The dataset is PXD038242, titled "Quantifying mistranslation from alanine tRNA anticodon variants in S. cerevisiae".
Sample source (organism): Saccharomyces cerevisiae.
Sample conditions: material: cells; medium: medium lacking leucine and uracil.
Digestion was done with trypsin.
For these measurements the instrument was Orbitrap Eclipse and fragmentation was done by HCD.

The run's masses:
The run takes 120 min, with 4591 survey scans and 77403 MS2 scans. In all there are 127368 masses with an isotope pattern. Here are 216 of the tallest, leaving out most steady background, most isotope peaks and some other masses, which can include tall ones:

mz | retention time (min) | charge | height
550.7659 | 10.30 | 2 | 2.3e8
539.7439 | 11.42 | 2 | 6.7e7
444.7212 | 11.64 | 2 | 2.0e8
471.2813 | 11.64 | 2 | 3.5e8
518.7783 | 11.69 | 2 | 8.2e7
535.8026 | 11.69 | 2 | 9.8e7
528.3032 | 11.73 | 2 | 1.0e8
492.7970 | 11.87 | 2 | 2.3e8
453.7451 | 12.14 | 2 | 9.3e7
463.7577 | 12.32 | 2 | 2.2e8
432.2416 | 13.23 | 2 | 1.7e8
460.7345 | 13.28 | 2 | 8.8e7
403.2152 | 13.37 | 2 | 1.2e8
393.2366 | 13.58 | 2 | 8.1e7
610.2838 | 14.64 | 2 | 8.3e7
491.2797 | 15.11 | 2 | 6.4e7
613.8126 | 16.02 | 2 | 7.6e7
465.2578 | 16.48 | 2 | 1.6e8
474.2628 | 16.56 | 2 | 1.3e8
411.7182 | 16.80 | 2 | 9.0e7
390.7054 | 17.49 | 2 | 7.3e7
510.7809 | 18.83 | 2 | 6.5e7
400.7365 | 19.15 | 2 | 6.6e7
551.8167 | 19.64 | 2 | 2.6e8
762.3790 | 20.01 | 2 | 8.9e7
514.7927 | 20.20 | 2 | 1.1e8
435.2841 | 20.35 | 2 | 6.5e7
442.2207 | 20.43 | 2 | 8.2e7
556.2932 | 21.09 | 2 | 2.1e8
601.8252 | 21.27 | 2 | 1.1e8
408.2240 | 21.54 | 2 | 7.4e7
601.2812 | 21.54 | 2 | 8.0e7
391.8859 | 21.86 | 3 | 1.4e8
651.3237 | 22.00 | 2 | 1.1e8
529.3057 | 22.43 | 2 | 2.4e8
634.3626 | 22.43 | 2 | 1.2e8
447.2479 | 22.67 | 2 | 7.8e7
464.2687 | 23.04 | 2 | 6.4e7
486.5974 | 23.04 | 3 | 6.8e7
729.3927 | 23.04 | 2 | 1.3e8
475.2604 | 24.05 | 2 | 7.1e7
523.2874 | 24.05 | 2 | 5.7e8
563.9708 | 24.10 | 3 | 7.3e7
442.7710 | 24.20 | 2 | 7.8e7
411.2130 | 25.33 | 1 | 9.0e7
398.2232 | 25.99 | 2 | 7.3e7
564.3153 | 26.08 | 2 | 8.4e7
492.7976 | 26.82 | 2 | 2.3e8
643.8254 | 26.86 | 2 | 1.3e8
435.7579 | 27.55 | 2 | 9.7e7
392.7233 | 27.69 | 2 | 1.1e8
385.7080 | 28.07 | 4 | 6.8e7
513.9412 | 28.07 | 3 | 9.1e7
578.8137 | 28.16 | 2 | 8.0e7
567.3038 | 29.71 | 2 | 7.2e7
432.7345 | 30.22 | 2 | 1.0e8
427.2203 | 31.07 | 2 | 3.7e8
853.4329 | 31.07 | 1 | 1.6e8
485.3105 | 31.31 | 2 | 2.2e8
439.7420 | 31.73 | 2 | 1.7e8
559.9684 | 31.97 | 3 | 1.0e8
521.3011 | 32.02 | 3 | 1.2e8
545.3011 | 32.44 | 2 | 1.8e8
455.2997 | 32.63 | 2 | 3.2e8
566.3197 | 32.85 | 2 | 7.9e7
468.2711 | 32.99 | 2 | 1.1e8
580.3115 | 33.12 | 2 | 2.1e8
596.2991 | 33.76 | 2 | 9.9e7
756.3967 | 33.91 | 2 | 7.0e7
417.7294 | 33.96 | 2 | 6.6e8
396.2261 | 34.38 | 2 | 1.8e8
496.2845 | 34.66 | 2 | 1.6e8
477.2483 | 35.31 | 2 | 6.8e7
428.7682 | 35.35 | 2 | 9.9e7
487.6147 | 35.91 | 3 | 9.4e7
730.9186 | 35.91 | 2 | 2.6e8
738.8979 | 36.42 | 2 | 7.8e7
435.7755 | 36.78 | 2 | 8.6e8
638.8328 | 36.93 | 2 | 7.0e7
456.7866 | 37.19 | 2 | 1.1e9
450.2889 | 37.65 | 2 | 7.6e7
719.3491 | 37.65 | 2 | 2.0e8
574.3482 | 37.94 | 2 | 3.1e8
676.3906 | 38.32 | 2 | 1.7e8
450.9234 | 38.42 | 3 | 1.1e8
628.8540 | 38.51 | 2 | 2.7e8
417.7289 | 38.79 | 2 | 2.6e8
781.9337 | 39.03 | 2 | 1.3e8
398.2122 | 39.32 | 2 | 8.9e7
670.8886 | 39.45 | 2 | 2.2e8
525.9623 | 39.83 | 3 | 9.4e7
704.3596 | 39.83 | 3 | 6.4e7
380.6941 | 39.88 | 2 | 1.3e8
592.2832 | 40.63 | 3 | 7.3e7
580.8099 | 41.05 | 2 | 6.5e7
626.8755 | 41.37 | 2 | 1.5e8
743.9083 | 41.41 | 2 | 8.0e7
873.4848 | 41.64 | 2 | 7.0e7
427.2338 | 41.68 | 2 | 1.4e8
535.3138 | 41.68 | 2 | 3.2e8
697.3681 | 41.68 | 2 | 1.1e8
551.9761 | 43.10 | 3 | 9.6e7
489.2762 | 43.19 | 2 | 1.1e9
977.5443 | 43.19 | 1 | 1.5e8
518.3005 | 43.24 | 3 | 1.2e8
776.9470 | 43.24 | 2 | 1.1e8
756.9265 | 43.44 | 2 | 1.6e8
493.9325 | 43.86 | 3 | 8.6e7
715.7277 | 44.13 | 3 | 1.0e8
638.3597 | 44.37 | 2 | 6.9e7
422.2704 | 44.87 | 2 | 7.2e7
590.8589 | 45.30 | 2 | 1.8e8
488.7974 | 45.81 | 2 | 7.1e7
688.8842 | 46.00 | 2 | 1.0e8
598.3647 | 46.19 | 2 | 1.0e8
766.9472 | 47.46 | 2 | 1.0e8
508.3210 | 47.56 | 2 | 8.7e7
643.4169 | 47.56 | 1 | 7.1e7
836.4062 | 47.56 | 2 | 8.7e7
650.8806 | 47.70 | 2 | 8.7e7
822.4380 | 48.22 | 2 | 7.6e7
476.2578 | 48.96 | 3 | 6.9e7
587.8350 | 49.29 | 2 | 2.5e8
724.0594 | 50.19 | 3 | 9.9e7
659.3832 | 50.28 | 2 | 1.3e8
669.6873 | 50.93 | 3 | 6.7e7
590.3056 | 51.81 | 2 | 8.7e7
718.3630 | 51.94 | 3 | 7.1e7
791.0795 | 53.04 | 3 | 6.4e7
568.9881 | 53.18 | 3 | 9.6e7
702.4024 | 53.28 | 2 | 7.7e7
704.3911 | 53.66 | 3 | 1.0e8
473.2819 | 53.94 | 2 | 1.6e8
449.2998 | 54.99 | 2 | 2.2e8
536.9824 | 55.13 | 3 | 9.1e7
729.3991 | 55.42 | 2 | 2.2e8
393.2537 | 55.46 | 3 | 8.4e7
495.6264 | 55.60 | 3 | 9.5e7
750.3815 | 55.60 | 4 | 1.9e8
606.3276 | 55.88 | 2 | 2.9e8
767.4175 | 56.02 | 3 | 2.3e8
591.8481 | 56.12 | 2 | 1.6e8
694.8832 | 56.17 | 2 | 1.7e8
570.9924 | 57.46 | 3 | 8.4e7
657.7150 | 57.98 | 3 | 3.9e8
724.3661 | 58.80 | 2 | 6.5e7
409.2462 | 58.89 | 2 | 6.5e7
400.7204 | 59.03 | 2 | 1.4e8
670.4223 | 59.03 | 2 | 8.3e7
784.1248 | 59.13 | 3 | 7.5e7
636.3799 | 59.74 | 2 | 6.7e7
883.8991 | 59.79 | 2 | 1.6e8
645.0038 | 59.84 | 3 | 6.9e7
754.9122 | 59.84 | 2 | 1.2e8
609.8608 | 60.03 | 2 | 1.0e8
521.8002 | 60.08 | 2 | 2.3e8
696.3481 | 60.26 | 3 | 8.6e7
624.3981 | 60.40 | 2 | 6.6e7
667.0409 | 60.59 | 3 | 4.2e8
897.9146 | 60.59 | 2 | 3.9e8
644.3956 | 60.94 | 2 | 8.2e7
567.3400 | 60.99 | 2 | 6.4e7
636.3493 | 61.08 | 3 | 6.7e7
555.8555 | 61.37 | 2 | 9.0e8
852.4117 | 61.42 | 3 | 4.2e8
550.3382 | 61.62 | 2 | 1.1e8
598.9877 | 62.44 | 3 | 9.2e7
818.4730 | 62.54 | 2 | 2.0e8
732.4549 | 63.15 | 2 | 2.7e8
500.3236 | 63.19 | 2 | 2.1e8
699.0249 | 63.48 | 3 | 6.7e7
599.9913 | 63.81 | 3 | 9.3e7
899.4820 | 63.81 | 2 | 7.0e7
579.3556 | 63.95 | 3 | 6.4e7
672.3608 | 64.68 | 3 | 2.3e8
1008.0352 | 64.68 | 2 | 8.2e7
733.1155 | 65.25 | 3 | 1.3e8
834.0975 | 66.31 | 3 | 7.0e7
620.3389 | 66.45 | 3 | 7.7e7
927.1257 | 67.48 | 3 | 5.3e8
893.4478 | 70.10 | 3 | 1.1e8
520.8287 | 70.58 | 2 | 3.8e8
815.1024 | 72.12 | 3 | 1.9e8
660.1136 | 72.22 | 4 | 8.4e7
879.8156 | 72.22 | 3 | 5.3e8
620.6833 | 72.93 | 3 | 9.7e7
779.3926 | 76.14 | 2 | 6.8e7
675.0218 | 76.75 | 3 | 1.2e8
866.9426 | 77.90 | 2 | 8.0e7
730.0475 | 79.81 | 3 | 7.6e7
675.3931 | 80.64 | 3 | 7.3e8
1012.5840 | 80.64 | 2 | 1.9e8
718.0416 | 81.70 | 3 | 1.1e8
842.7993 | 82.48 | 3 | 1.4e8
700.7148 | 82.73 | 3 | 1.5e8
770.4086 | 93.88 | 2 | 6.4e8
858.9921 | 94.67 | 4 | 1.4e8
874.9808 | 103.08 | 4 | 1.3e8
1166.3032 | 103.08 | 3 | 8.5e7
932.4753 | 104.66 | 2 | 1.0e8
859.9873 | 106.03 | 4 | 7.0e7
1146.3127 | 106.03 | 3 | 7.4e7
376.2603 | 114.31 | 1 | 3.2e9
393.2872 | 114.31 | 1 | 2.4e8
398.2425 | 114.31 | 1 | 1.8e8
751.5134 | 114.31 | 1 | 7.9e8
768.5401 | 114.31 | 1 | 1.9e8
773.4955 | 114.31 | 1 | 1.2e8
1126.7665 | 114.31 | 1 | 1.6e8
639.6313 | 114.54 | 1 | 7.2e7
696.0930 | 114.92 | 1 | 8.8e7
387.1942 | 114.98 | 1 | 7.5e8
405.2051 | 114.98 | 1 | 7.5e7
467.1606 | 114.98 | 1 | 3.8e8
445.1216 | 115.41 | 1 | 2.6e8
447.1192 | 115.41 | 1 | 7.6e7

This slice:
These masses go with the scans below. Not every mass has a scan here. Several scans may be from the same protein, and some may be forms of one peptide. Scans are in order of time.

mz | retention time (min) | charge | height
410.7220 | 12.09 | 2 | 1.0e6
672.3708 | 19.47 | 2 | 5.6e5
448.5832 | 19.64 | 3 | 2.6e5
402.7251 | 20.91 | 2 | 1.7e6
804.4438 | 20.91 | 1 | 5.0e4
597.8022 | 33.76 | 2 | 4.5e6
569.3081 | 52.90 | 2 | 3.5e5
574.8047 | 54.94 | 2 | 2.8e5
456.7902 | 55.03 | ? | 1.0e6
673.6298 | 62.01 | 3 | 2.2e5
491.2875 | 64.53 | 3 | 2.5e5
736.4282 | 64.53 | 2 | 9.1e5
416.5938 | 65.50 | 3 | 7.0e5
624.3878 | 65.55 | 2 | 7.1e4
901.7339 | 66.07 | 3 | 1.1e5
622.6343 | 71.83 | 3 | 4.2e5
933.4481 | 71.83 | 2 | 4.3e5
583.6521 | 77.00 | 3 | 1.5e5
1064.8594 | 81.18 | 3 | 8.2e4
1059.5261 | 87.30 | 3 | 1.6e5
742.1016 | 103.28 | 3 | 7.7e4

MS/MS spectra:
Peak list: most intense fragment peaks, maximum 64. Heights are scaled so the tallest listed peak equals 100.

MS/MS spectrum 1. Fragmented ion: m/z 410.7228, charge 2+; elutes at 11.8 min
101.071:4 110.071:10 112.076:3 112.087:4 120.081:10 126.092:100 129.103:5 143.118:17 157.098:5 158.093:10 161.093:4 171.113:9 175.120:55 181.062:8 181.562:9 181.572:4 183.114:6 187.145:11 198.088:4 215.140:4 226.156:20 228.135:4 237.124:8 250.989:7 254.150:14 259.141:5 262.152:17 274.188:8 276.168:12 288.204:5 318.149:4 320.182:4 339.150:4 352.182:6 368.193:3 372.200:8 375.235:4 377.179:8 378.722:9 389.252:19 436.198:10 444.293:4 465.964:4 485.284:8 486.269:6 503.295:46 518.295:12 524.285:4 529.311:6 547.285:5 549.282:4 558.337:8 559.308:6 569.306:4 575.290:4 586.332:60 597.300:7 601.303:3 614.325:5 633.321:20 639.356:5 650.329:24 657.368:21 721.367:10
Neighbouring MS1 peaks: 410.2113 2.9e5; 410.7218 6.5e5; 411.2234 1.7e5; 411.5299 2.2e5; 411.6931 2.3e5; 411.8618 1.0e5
Marked peaks: {"112.09": "R-NH3 immonium", "143.12": "a2", "158.09": "y1-NH3", "171.11": "b2", "175.12": "y1", "254.15": "b3-H2O", "352.18": "y6-H2O++", "372.20": "y3-CH4SO", "378.72": "precursor-CH4SO++", "436.20": "y3", "485.28": "y4-CH4SO", "549.28": "y4", "586.33": "y5-CH4SO", "650.33": "y5", "657.37": "y6-CH4SO", "721.37": "y6"}
Likeliest peptide: VATIM[Oxidation]NR
How sure: good
From: Cell division control protein 1 (CDC1, P40986)

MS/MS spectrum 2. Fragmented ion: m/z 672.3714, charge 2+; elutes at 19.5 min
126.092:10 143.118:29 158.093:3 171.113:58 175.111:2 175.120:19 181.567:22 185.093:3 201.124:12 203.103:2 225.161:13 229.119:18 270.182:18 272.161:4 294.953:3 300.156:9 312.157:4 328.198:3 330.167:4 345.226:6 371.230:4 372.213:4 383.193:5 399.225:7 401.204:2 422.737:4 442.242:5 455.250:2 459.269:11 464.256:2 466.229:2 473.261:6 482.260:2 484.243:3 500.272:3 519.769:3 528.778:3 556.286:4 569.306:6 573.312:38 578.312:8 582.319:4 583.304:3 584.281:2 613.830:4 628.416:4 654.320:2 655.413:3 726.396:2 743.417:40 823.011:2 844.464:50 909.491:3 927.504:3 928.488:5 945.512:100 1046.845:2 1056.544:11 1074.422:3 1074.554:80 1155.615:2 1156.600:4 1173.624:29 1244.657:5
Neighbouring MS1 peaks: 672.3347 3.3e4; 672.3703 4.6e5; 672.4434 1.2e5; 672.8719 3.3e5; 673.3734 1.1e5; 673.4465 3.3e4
Marked peaks: {"126.09": "K(ac)-NH3 immonium", "143.12": "a2", "158.09": "y1-NH3", "171.11": "b2", "175.12": "y1", "185.09": "internal TT-H2O", "201.12": "internal VE-CO", "203.10": "internal TT", "229.12": "internal VE", "270.18": "b3", "272.16": "internal TK[Acetyl]", "300.16": "internal AVE", "312.16": "internal VET-H2O", "328.20": "y2-NH3", "330.17": "internal VET", "345.23": "y2", "371.23": "a4", "372.21": "y5++", "399.23": "b4", "401.20": "internal AVET", "422.74": "y6++", "442.24": "y3-NH3", "459.27": "y3", "464.26": "y7-H2O++", "473.26": "y7++", "482.26": "b5-H2O", "500.27": "b5", "528.78": "y8-H2O++", "556.29": "y4-NH3", "569.31": "internal K[Acetyl]NNK[Acetyl]", "573.31": "y4", "578.31": "y9-H2O++", "583.30": "b6-H2O", "613.83": "y10-H2O++", "726.40": "y5-NH3", "743.42": "y5", "844.46": "y6", "927.50": "y7-H2O", "928.49": "y7-NH3", "945.51": "y7", "1056.54": "y8-H2O", "1074.55": "y8", "1155.62": "y9-H2O", "1156.60": "y9-NH3", "1173.62": "y9", "1244.66": "y10"}
Likeliest peptide: VAVETTK[Acetyl]NNK[Acetyl]R
How sure: good
From: Dehydrodolichyl diphosphate synthase complex subunit RER2 (RER2, P35196)

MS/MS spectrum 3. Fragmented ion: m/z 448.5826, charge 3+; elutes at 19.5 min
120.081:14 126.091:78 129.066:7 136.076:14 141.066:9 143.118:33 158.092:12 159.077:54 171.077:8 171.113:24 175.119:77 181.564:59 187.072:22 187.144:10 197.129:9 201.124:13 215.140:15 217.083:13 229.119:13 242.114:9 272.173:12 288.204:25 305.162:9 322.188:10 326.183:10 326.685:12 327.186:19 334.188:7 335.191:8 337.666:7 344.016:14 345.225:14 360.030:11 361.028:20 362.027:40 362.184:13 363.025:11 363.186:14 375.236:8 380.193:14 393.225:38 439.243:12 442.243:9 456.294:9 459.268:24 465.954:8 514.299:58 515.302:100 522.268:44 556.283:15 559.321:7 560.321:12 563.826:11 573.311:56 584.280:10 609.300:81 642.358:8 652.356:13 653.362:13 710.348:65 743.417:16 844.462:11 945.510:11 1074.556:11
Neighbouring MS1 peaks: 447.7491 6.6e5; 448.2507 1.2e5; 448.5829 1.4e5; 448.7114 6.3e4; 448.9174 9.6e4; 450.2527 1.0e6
Same neutral mass as scan 2, at another charge and at about the same time. Recurring here: that scan's y1, y2, y3, y4, y5, y6, y7 and y8.
Marked peaks: {"126.09": "K(ac)-NH3 immonium", "143.12": "a2", "158.09": "y1-NH3", "171.11": "b2", "175.12": "y1", "345.23": "y2", "442.24": "y3-NH3", "459.27": "y3", "556.28": "y4-NH3", "573.31": "y4", "743.42": "y5", "844.46": "y6", "945.51": "y7", "1074.56": "y8"}
Likeliest peptide: VAVETTK[Acetyl]NNK[Acetyl]R
How sure: good
From: Dehydrodolichyl diphosphate synthase complex subunit RER2 (RER2, P35196)

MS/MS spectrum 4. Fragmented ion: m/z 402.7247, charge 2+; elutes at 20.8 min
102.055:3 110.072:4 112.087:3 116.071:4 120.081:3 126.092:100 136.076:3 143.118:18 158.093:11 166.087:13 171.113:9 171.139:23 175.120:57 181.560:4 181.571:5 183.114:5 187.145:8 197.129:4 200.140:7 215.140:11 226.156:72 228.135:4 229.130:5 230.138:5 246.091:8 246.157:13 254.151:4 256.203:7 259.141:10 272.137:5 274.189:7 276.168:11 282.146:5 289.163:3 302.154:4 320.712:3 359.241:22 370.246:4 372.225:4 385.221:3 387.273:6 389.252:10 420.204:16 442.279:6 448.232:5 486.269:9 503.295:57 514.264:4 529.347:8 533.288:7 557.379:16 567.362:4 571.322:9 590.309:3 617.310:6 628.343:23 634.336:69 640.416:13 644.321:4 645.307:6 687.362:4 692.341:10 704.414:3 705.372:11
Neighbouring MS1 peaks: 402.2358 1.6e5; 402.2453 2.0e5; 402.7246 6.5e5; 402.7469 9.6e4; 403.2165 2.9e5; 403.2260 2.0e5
Relative to scan 1, this peptide measures about 16.00 Da lighter. Recurring here: scan 1's b2 and y1. Moved by the same mass: that scan's y3 to 420.20, y4 to 533.29, y5 to 634.34, y6 to 705.37.
Marked peaks: {"112.09": "R-NH3 immonium", "143.12": "a2", "158.09": "y1-NH3", "171.11": "b2", "175.12": "y1", "254.15": "b3-H2O", "272.14": "y2-NH3", "289.16": "y2", "420.20": "y3", "533.29": "y4", "617.31": "y5-NH3", "634.34": "y5", "687.36": "y6-H2O", "705.37": "y6"}
Likeliest peptide: VATIMNR
How sure: firm
From: Cell division control protein 1 (CDC1, P40986)

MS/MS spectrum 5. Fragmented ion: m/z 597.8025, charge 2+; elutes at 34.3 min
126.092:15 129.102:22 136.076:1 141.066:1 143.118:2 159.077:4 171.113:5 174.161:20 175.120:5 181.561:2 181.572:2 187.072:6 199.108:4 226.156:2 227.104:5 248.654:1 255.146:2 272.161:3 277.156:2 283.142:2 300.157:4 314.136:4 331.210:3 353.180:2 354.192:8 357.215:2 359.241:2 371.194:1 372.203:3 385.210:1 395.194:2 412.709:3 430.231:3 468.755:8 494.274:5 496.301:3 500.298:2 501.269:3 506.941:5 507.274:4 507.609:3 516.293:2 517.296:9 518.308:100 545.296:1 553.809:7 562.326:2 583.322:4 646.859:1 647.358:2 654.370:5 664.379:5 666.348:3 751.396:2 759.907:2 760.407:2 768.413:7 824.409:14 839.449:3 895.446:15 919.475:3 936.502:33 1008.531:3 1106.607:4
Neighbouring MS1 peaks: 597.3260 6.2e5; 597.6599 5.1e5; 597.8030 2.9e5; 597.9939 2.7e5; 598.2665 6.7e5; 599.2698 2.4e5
Marked peaks: {"126.09": "K(ac)-NH3 immonium", "136.08": "Y immonium", "143.12": "K(ac) immonium", "159.08": "a2", "175.12": "y1", "187.07": "b2", "272.16": "a3", "300.16": "b3", "331.21": "y3", "353.18": "b4-H2O", "371.19": "b4", "412.71": "y6++", "494.27": "y4", "647.36": "y5-NH3", "664.38": "y5", "824.41": "y6", "895.45": "y7", "1008.53": "y8"}
Likeliest peptide: GELAC[Carbamidomethyl]K[Acetyl]YGVR
How sure: firm
From: Dehydrodolichyl diphosphate synthase complex subunit RER2 (RER2, P35196)

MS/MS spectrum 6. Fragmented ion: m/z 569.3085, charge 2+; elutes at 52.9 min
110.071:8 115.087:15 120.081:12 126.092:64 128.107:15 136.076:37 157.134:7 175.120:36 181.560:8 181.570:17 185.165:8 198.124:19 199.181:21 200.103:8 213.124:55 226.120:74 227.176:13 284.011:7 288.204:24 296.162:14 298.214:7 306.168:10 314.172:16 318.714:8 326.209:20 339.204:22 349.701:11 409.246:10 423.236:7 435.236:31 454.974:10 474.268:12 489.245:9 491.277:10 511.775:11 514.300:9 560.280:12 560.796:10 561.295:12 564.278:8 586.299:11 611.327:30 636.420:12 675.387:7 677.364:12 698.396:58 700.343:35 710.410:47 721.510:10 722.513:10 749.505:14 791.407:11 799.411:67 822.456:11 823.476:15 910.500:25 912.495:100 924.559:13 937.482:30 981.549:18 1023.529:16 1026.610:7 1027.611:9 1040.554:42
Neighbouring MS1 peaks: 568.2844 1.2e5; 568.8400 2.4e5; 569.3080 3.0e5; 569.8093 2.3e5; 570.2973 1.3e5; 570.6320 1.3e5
Marked peaks: {"120.08": "F immonium", "136.08": "Y immonium", "175.12": "y1", "198.12": "a2", "226.12": "b2", "339.20": "b3", "423.24": "y3", "511.78": "y8-H2O++", "560.80": "precursor-NH3++", "561.30": "precursor-NH3++ 13C", "586.30": "y4", "700.34": "y5", "799.41": "y6", "912.50": "y7", "1023.53": "y8-NH3", "1040.55": "y8"}
Likeliest peptide: PQIVNYFTR
How sure: firm
From: Cell division control protein 1 (CDC1, P40986)

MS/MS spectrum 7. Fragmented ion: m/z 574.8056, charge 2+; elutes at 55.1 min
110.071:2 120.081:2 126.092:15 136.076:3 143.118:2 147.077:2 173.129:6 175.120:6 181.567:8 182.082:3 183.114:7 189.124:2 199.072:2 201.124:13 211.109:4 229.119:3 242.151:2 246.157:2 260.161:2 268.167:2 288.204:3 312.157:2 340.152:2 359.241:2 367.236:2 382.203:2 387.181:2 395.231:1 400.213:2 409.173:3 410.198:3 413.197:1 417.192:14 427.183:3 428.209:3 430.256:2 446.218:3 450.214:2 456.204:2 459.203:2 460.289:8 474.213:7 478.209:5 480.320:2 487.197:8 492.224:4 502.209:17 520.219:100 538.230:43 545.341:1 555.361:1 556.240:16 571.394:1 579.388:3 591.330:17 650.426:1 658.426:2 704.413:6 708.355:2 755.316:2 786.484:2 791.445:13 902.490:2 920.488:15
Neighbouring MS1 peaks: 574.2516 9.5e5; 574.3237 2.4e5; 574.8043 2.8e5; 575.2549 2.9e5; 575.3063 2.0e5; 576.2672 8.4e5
Marked peaks: {"175.12": "y1", "201.12": "a2", "211.11": "b2-H2O", "229.12": "b2", "246.16": "y2", "340.15": "b3-H2O", "359.24": "y3", "427.18": "b4-H2O", "460.29": "y4", "591.33": "y5", "704.41": "y6", "791.45": "y7", "920.49": "y8"}
Likeliest peptide: EVESLMTLAR
How sure: firm
From: Dehydrodolichyl diphosphate synthase complex subunit RER2 (RER2, P35196)

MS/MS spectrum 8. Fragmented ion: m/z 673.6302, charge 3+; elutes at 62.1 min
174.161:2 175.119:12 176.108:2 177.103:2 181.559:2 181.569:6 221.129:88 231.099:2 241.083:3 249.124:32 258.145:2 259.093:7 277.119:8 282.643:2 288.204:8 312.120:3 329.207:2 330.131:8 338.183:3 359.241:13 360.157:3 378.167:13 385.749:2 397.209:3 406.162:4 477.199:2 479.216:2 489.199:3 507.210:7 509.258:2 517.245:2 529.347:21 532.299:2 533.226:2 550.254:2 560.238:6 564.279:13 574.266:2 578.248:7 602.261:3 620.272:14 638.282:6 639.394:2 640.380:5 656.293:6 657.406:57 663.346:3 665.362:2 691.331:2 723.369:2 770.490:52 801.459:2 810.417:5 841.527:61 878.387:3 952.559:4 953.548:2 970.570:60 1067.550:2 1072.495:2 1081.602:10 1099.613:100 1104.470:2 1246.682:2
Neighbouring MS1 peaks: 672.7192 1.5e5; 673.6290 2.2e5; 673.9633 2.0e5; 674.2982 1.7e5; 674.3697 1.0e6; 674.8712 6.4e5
Marked peaks: none
Likeliest peptide: none found

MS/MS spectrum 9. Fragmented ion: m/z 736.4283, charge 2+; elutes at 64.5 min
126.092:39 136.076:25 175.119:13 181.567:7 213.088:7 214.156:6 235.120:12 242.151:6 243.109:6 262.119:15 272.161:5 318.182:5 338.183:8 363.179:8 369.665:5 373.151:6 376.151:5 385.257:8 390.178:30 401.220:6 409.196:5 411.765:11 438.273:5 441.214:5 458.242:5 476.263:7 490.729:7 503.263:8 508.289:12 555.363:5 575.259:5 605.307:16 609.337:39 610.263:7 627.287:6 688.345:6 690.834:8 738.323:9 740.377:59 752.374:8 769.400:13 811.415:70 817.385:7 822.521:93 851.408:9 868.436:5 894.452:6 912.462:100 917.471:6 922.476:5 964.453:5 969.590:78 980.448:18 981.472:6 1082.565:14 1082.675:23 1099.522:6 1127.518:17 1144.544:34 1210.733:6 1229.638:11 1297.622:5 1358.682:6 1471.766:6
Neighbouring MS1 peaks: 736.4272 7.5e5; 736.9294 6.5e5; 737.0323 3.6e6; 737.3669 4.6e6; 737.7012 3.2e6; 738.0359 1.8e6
Marked peaks: {"126.09": "K(ac)-NH3 immonium", "175.12": "y1", "262.12": "b2", "373.15": "b3-NH3", "385.26": "y3", "390.18": "b3", "411.77": "y6++", "438.27": "internal PK[Acetyl]K[Acetyl]", "503.26": "b4", "555.36": "y4", "822.52": "y6", "969.59": "y7", "1082.68": "y8", "1210.73": "y9"}
Likeliest peptide: FNQIFPK[Acetyl]K[Acetyl]PLR
How sure: good
From: Cell division control protein 1 (CDC1, P40986)

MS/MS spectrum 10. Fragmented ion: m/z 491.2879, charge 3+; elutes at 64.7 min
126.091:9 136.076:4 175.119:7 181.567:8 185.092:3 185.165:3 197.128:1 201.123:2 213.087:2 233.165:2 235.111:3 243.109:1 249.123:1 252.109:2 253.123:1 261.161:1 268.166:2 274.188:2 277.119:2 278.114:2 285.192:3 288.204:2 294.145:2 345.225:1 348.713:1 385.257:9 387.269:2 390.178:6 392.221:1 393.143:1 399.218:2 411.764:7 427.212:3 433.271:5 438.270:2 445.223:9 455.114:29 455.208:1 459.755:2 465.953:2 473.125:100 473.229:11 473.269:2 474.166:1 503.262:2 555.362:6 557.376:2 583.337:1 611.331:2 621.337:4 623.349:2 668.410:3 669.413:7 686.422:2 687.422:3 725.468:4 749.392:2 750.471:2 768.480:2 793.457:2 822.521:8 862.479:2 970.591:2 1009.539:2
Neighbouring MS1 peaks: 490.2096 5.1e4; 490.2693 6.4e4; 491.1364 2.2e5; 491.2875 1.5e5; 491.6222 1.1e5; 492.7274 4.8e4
Same neutral mass as scan 9, at another charge and at about the same time. Shared peaks include that scan's b3, b4, y1, y3, y4, y6 and y6++.
Marked peaks: {"126.09": "K(ac)-NH3 immonium", "175.12": "y1", "288.20": "y2", "385.26": "y3", "390.18": "b3", "411.76": "y6++", "503.26": "b4", "555.36": "y4", "725.47": "y5", "822.52": "y6"}
Likeliest peptide: FNQIFPK[Acetyl]K[Acetyl]PLR
How sure: good
From: Cell division control protein 1 (CDC1, P40986)

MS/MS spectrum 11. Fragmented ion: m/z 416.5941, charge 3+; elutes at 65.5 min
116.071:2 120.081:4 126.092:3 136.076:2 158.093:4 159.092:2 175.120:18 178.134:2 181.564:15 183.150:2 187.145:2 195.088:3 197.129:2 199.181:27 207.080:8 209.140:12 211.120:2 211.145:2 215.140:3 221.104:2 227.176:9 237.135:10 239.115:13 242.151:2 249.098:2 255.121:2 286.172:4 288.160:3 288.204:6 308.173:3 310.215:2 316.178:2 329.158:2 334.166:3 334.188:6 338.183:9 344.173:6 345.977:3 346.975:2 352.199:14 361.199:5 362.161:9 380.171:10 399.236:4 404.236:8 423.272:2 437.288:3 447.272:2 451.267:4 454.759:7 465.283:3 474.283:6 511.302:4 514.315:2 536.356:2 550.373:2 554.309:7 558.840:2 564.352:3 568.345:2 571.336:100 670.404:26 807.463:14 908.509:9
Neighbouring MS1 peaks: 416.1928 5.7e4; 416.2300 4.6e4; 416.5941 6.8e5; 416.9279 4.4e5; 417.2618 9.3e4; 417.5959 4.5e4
Marked peaks: {"158.09": "y1-NH3", "159.09": "W immonium", "175.12": "y1", "183.15": "internal PL-CO", "187.15": "internal LT-CO", "197.13": "internal VP", "199.18": "a2", "209.14": "internal HV-CO", "211.12": "internal TH-CO", "211.15": "internal PL", "215.14": "internal LT", "221.10": "internal TH-H2O", "227.18": "b2", "237.14": "internal HV", "239.12": "internal TH", "286.17": "y4++", "310.22": "internal VPL", "334.19": "internal HVP", "338.18": "internal THV", "344.17": "y2-NH3", "352.20": "internal LTH", "361.20": "y2", "404.24": "y6++", "447.27": "internal HVPL", "451.27": "internal LTHV", "454.76": "y7++", "465.28": "internal LLTH", "474.28": "y3", "511.30": "y8++", "554.31": "y4-NH3", "558.84": "y9-H2O++", "571.34": "y4", "670.40": "y5", "807.46": "y6", "908.51": "y7"}
Likeliest peptide: ILLTHVPLWR
How sure: firm
From: Cell division control protein 1 (CDC1, P40986)

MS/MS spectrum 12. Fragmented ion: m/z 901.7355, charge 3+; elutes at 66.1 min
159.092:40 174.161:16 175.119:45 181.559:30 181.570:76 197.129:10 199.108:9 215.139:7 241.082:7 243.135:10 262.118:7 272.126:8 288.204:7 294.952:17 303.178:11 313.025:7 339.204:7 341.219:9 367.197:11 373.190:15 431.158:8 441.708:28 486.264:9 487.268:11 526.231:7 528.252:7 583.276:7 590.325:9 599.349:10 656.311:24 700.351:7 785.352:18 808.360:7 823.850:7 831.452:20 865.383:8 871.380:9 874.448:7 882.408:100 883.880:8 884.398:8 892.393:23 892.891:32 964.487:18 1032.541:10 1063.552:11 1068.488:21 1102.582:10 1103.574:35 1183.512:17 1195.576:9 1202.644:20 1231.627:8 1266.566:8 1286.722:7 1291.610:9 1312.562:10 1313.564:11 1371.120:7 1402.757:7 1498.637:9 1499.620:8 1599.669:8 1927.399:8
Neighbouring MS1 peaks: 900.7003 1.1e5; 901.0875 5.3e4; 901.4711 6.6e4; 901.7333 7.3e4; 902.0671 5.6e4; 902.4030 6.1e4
Marked peaks: {"159.09": "W immonium", "175.12": "y1", "373.19": "b3", "431.16": "internal WED", "441.71": "y8++", "526.23": "y9-NH3++", "528.25": "y4", "656.31": "y6", "785.35": "y7", "865.38": "y8-NH3", "882.41": "y8", "1068.49": "y9", "1183.51": "y10", "1312.56": "y11", "1313.56": "y11 13C", "1498.64": "y12", "1599.67": "y13"}
Likeliest peptide: AMK[Acetyl]K[Acetyl]C[Carbamidomethyl]QWSTWEDWPEGAESHR
How sure: good
From: Cell division control protein 1 (CDC1, P40986)

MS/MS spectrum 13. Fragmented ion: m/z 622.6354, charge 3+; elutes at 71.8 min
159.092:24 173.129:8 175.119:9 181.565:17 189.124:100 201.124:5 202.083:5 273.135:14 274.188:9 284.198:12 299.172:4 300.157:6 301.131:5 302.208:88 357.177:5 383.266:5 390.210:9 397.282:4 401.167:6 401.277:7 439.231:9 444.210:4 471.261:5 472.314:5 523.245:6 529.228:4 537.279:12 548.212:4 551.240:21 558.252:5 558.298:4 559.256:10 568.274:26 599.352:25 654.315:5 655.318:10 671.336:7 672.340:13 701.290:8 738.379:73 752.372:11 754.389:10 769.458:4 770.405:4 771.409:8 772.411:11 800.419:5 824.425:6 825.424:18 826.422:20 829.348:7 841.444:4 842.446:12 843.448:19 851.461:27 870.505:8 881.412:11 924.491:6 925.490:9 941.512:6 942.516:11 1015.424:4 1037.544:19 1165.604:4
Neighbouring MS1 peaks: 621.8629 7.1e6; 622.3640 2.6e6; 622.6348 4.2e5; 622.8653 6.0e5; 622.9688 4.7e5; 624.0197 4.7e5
Marked peaks: {"159.09": "W immonium", "175.12": "y1", "273.14": "a2", "301.13": "b2", "401.17": "internal DDK[Acetyl]", "439.23": "y3", "529.23": "internal DDK[Acetyl]Q", "568.27": "y4", "701.29": "b5", "738.38": "y5", "829.35": "b6", "851.46": "y6", "1015.42": "b7", "1037.54": "y7", "1165.60": "y8"}
Likeliest peptide: NWDDK[Acetyl]QWIK[Acetyl]EYTR
How sure: good
From: Cell division control protein 1 (CDC1, P40986)

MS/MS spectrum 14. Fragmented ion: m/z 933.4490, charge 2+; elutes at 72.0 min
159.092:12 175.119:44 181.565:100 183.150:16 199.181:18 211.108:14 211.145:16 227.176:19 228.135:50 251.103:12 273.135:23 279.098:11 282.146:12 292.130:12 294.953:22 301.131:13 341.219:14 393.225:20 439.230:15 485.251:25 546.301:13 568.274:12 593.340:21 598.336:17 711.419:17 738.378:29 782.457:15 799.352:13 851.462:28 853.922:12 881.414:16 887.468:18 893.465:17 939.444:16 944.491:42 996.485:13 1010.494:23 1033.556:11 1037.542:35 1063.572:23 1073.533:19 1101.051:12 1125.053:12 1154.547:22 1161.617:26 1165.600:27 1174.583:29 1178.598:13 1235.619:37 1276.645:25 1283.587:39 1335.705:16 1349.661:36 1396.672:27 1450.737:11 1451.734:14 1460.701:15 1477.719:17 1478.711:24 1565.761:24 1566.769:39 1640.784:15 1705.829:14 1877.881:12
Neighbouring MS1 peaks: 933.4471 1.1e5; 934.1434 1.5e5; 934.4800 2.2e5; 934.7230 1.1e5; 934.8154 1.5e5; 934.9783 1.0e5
Same neutral mass as scan 13, at another charge and at about the same time. The peaks in common include that scan's b2, y1, y3, y4, y5, y6, y7 and y8.
Marked peaks: {"159.09": "W immonium", "175.12": "y1", "273.14": "a2", "301.13": "b2", "439.23": "y3", "485.25": "internal K[Acetyl]QW", "568.27": "y4", "598.34": "internal K[Acetyl]QWI", "738.38": "y5", "851.46": "y6", "1037.54": "y7", "1165.60": "y8", "1335.71": "y9", "1450.74": "y10", "1451.73": "y10 13C", "1565.76": "y11", "1566.77": "y11 13C"}
Likeliest peptide: NWDDK[Acetyl]QWIK[Acetyl]EYTR
How sure: good
From: Cell division control protein 1 (CDC1, P40986)

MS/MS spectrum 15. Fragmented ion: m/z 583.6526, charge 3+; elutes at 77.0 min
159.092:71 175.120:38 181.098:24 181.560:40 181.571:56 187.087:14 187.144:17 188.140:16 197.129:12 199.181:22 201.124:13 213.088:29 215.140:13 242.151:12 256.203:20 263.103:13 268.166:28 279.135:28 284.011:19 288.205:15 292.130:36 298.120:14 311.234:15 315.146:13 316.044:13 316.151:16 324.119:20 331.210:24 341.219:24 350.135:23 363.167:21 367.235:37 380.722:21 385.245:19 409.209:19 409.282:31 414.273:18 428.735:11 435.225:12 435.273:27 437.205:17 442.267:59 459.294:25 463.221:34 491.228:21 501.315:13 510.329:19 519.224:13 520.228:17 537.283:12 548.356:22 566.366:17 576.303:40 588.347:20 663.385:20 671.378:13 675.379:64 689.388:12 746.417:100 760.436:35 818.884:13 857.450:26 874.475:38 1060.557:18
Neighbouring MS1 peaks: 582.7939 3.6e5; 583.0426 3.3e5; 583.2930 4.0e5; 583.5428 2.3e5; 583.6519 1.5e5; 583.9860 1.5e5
Marked peaks: {"159.09": "W immonium", "175.12": "y1", "201.12": "b2", "316.15": "b3", "331.21": "y3", "350.14": "internal SDF", "428.74": "y8-H2O++", "435.23": "a4", "463.22": "b4", "501.32": "y4", "576.30": "b5", "588.35": "y5", "671.38": "b6-H2O", "675.38": "y6", "689.39": "b6", "746.42": "y7", "857.45": "b7-H2O", "874.48": "y8", "1060.56": "y9"}
Likeliest peptide: LSDFLIWQASSK[Acetyl]GVR
How sure: firm
From: Dehydrodolichyl diphosphate synthase complex subunit RER2 (RER2, P35196)

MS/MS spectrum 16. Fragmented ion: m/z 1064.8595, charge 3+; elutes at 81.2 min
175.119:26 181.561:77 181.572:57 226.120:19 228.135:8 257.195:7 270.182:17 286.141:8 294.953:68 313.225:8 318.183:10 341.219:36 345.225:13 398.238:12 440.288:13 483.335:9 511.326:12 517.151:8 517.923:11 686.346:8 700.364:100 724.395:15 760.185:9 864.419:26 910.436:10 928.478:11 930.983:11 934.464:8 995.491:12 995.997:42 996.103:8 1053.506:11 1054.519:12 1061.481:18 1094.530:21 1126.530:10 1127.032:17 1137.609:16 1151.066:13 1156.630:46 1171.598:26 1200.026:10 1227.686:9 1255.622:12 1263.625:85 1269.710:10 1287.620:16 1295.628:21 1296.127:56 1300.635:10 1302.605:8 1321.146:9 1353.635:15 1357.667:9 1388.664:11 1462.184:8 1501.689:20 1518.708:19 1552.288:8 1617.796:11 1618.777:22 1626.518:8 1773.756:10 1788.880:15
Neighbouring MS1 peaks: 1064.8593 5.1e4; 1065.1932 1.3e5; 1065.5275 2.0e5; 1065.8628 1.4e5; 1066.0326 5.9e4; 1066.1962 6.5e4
Marked peaks: {"175.12": "y1", "270.18": "b3", "318.18": "internal GLF", "341.22": "internal QIV", "700.36": "b7", "724.40": "y12++", "930.98": "y15++", "995.49": "y16++", "1094.53": "y18-CH4SO++", "1126.53": "y18++", "1127.03": "y18++ 13C", "1137.61": "y9", "1263.63": "y21-CH4SO++", "1295.63": "y21++", "1296.13": "y21++ 13C", "1388.66": "y23++", "1462.18": "y24++", "1518.71": "b14-CH4SO"}
Likeliest peptide: VGLFADPQIM[Oxidation]DEYSYPGRPQIVNYFTR
How sure: good
From: Cell division control protein 1 (CDC1, P40986)

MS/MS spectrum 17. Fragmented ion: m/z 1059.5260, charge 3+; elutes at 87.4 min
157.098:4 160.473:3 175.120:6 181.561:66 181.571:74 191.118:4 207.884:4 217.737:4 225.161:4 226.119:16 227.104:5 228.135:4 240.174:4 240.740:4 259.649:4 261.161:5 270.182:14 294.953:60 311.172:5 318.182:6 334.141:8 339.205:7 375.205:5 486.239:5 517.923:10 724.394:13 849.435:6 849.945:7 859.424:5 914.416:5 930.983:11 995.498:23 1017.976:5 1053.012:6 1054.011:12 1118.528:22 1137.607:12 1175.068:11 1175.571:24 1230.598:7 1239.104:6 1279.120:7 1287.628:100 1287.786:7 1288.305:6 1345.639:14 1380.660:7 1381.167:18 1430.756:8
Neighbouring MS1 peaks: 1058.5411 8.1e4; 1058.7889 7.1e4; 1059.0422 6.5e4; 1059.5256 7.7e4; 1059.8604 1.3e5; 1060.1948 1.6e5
Against scan 16, the neutral mass is about 16.00 Da lighter. The peaks in common include that scan's b3, y1, y9, y12++, y15++ and y16++. Shifted by that mass, divided by the ion's charge: that scan's y18++ to 1118.53, y21++ to 1287.63, y23++ to 1380.66.
Marked peaks: {"157.10": "b2", "175.12": "y1", "270.18": "b3", "318.18": "internal GLF", "334.14": "internal FAD", "339.21": "internal PQI", "724.39": "y12++", "849.44": "y14++", "930.98": "y15++", "995.50": "y16++", "1053.01": "y17++", "1118.53": "y18++", "1137.61": "y9", "1175.07": "y19++", "1175.57": "y19++ 13C", "1230.60": "b22-NH3++", "1239.10": "b22++", "1279.12": "y21-NH3++", "1287.63": "y21++", "1380.66": "y23++", "1381.17": "y23++ 13C", "1430.76": "y12-NH3"}
Likeliest peptide: VGLFADPQIMDEYSYPGRPQIVNYFTR
How sure: firm
From: Cell division control protein 1 (CDC1, P40986)

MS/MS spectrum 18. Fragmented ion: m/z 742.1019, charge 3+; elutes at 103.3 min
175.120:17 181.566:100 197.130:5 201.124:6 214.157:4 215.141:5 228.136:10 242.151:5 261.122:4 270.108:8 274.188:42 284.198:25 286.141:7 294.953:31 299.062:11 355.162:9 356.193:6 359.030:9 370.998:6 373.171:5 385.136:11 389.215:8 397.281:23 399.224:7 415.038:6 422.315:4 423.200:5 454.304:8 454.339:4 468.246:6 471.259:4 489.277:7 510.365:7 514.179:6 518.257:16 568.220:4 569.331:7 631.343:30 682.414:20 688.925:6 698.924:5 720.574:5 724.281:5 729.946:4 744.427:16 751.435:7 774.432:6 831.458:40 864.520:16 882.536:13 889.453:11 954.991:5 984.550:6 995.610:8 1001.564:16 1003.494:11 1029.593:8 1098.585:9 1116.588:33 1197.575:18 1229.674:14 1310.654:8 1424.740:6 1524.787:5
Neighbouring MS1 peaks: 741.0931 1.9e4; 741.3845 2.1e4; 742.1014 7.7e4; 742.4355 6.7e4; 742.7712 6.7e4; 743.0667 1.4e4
Marked peaks: {"175.12": "y1", "201.12": "internal LS", "274.19": "y2", "284.20": "b2", "286.14": "internal DK[Acetyl]", "355.16": "internal DK[Acetyl]S-H2O", "373.17": "internal DK[Acetyl]S", "389.22": "y3", "397.28": "b3", "399.22": "internal LDK[Acetyl]", "454.30": "internal K[Acetyl]IIG", "510.37": "b4", "518.26": "y4", "631.34": "y5", "682.41": "b6", "744.43": "y6", "831.46": "y7", "864.52": "b8-H2O", "882.54": "b8", "995.61": "b9", "1001.56": "y8", "1098.59": "y9-H2O", "1116.59": "y9", "1229.67": "y10"}
Likeliest peptide: IK[Acetyl]IIGDLSLLDK[Acetyl]SLLEDVR
How sure: good
From: Dehydrodolichyl diphosphate synthase complex subunit RER2 (RER2, P35196)

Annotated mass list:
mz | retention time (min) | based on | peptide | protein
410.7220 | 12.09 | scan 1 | VATIM[Oxidation]NR | CDC1
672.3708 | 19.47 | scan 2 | VAVETTK[Acetyl]NNK[Acetyl]R | RER2
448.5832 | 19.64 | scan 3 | VAVETTK[Acetyl]NNK[Acetyl]R | RER2
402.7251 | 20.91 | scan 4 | VATIMNR | CDC1
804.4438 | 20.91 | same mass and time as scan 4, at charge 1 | VATIMNR | CDC1
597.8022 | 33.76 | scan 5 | GELAC[Carbamidomethyl]K[Acetyl]YGVR | RER2
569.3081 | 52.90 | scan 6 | PQIVNYFTR | CDC1
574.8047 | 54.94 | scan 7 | EVESLMTLAR | RER2
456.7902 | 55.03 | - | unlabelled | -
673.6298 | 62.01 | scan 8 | unlabelled | -
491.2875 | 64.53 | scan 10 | FNQIFPK[Acetyl]K[Acetyl]PLR | CDC1
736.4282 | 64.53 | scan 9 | FNQIFPK[Acetyl]K[Acetyl]PLR | CDC1
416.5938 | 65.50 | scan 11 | ILLTHVPLWR | CDC1
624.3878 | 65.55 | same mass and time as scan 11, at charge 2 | ILLTHVPLWR | CDC1
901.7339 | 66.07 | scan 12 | AMK[Acetyl]K[Acetyl]C[Carbamidomethyl]QWSTWEDWPEGAESHR | CDC1
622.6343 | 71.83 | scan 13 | NWDDK[Acetyl]QWIK[Acetyl]EYTR | CDC1
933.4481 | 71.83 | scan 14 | NWDDK[Acetyl]QWIK[Acetyl]EYTR | CDC1
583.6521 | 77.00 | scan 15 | LSDFLIWQASSK[Acetyl]GVR | RER2
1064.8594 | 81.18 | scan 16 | VGLFADPQIM[Oxidation]DEYSYPGRPQIVNYFTR | CDC1
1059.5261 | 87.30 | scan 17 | VGLFADPQIMDEYSYPGRPQIVNYFTR | CDC1
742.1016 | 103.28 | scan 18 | IK[Acetyl]IIGDLSLLDK[Acetyl]SLLEDVR | RER2

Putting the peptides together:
- Scans 1, 4, 6, 9, 10, 11, 12, 13, 14, 16 and 17: 7 peptides of Cell division control protein 1 (CDC1, P40986). These scans cover residues 69-116, 151-174, 255-264 and 420-426 of its 491 residues.
- Scans 2, 3, 5, 7, 15 and 18: 5 peptides of Dehydrodolichyl diphosphate synthase complex subunit RER2 (RER2, P35196). These scans cover residues 95-104, 114-153 and 214-228 of its 286 residues.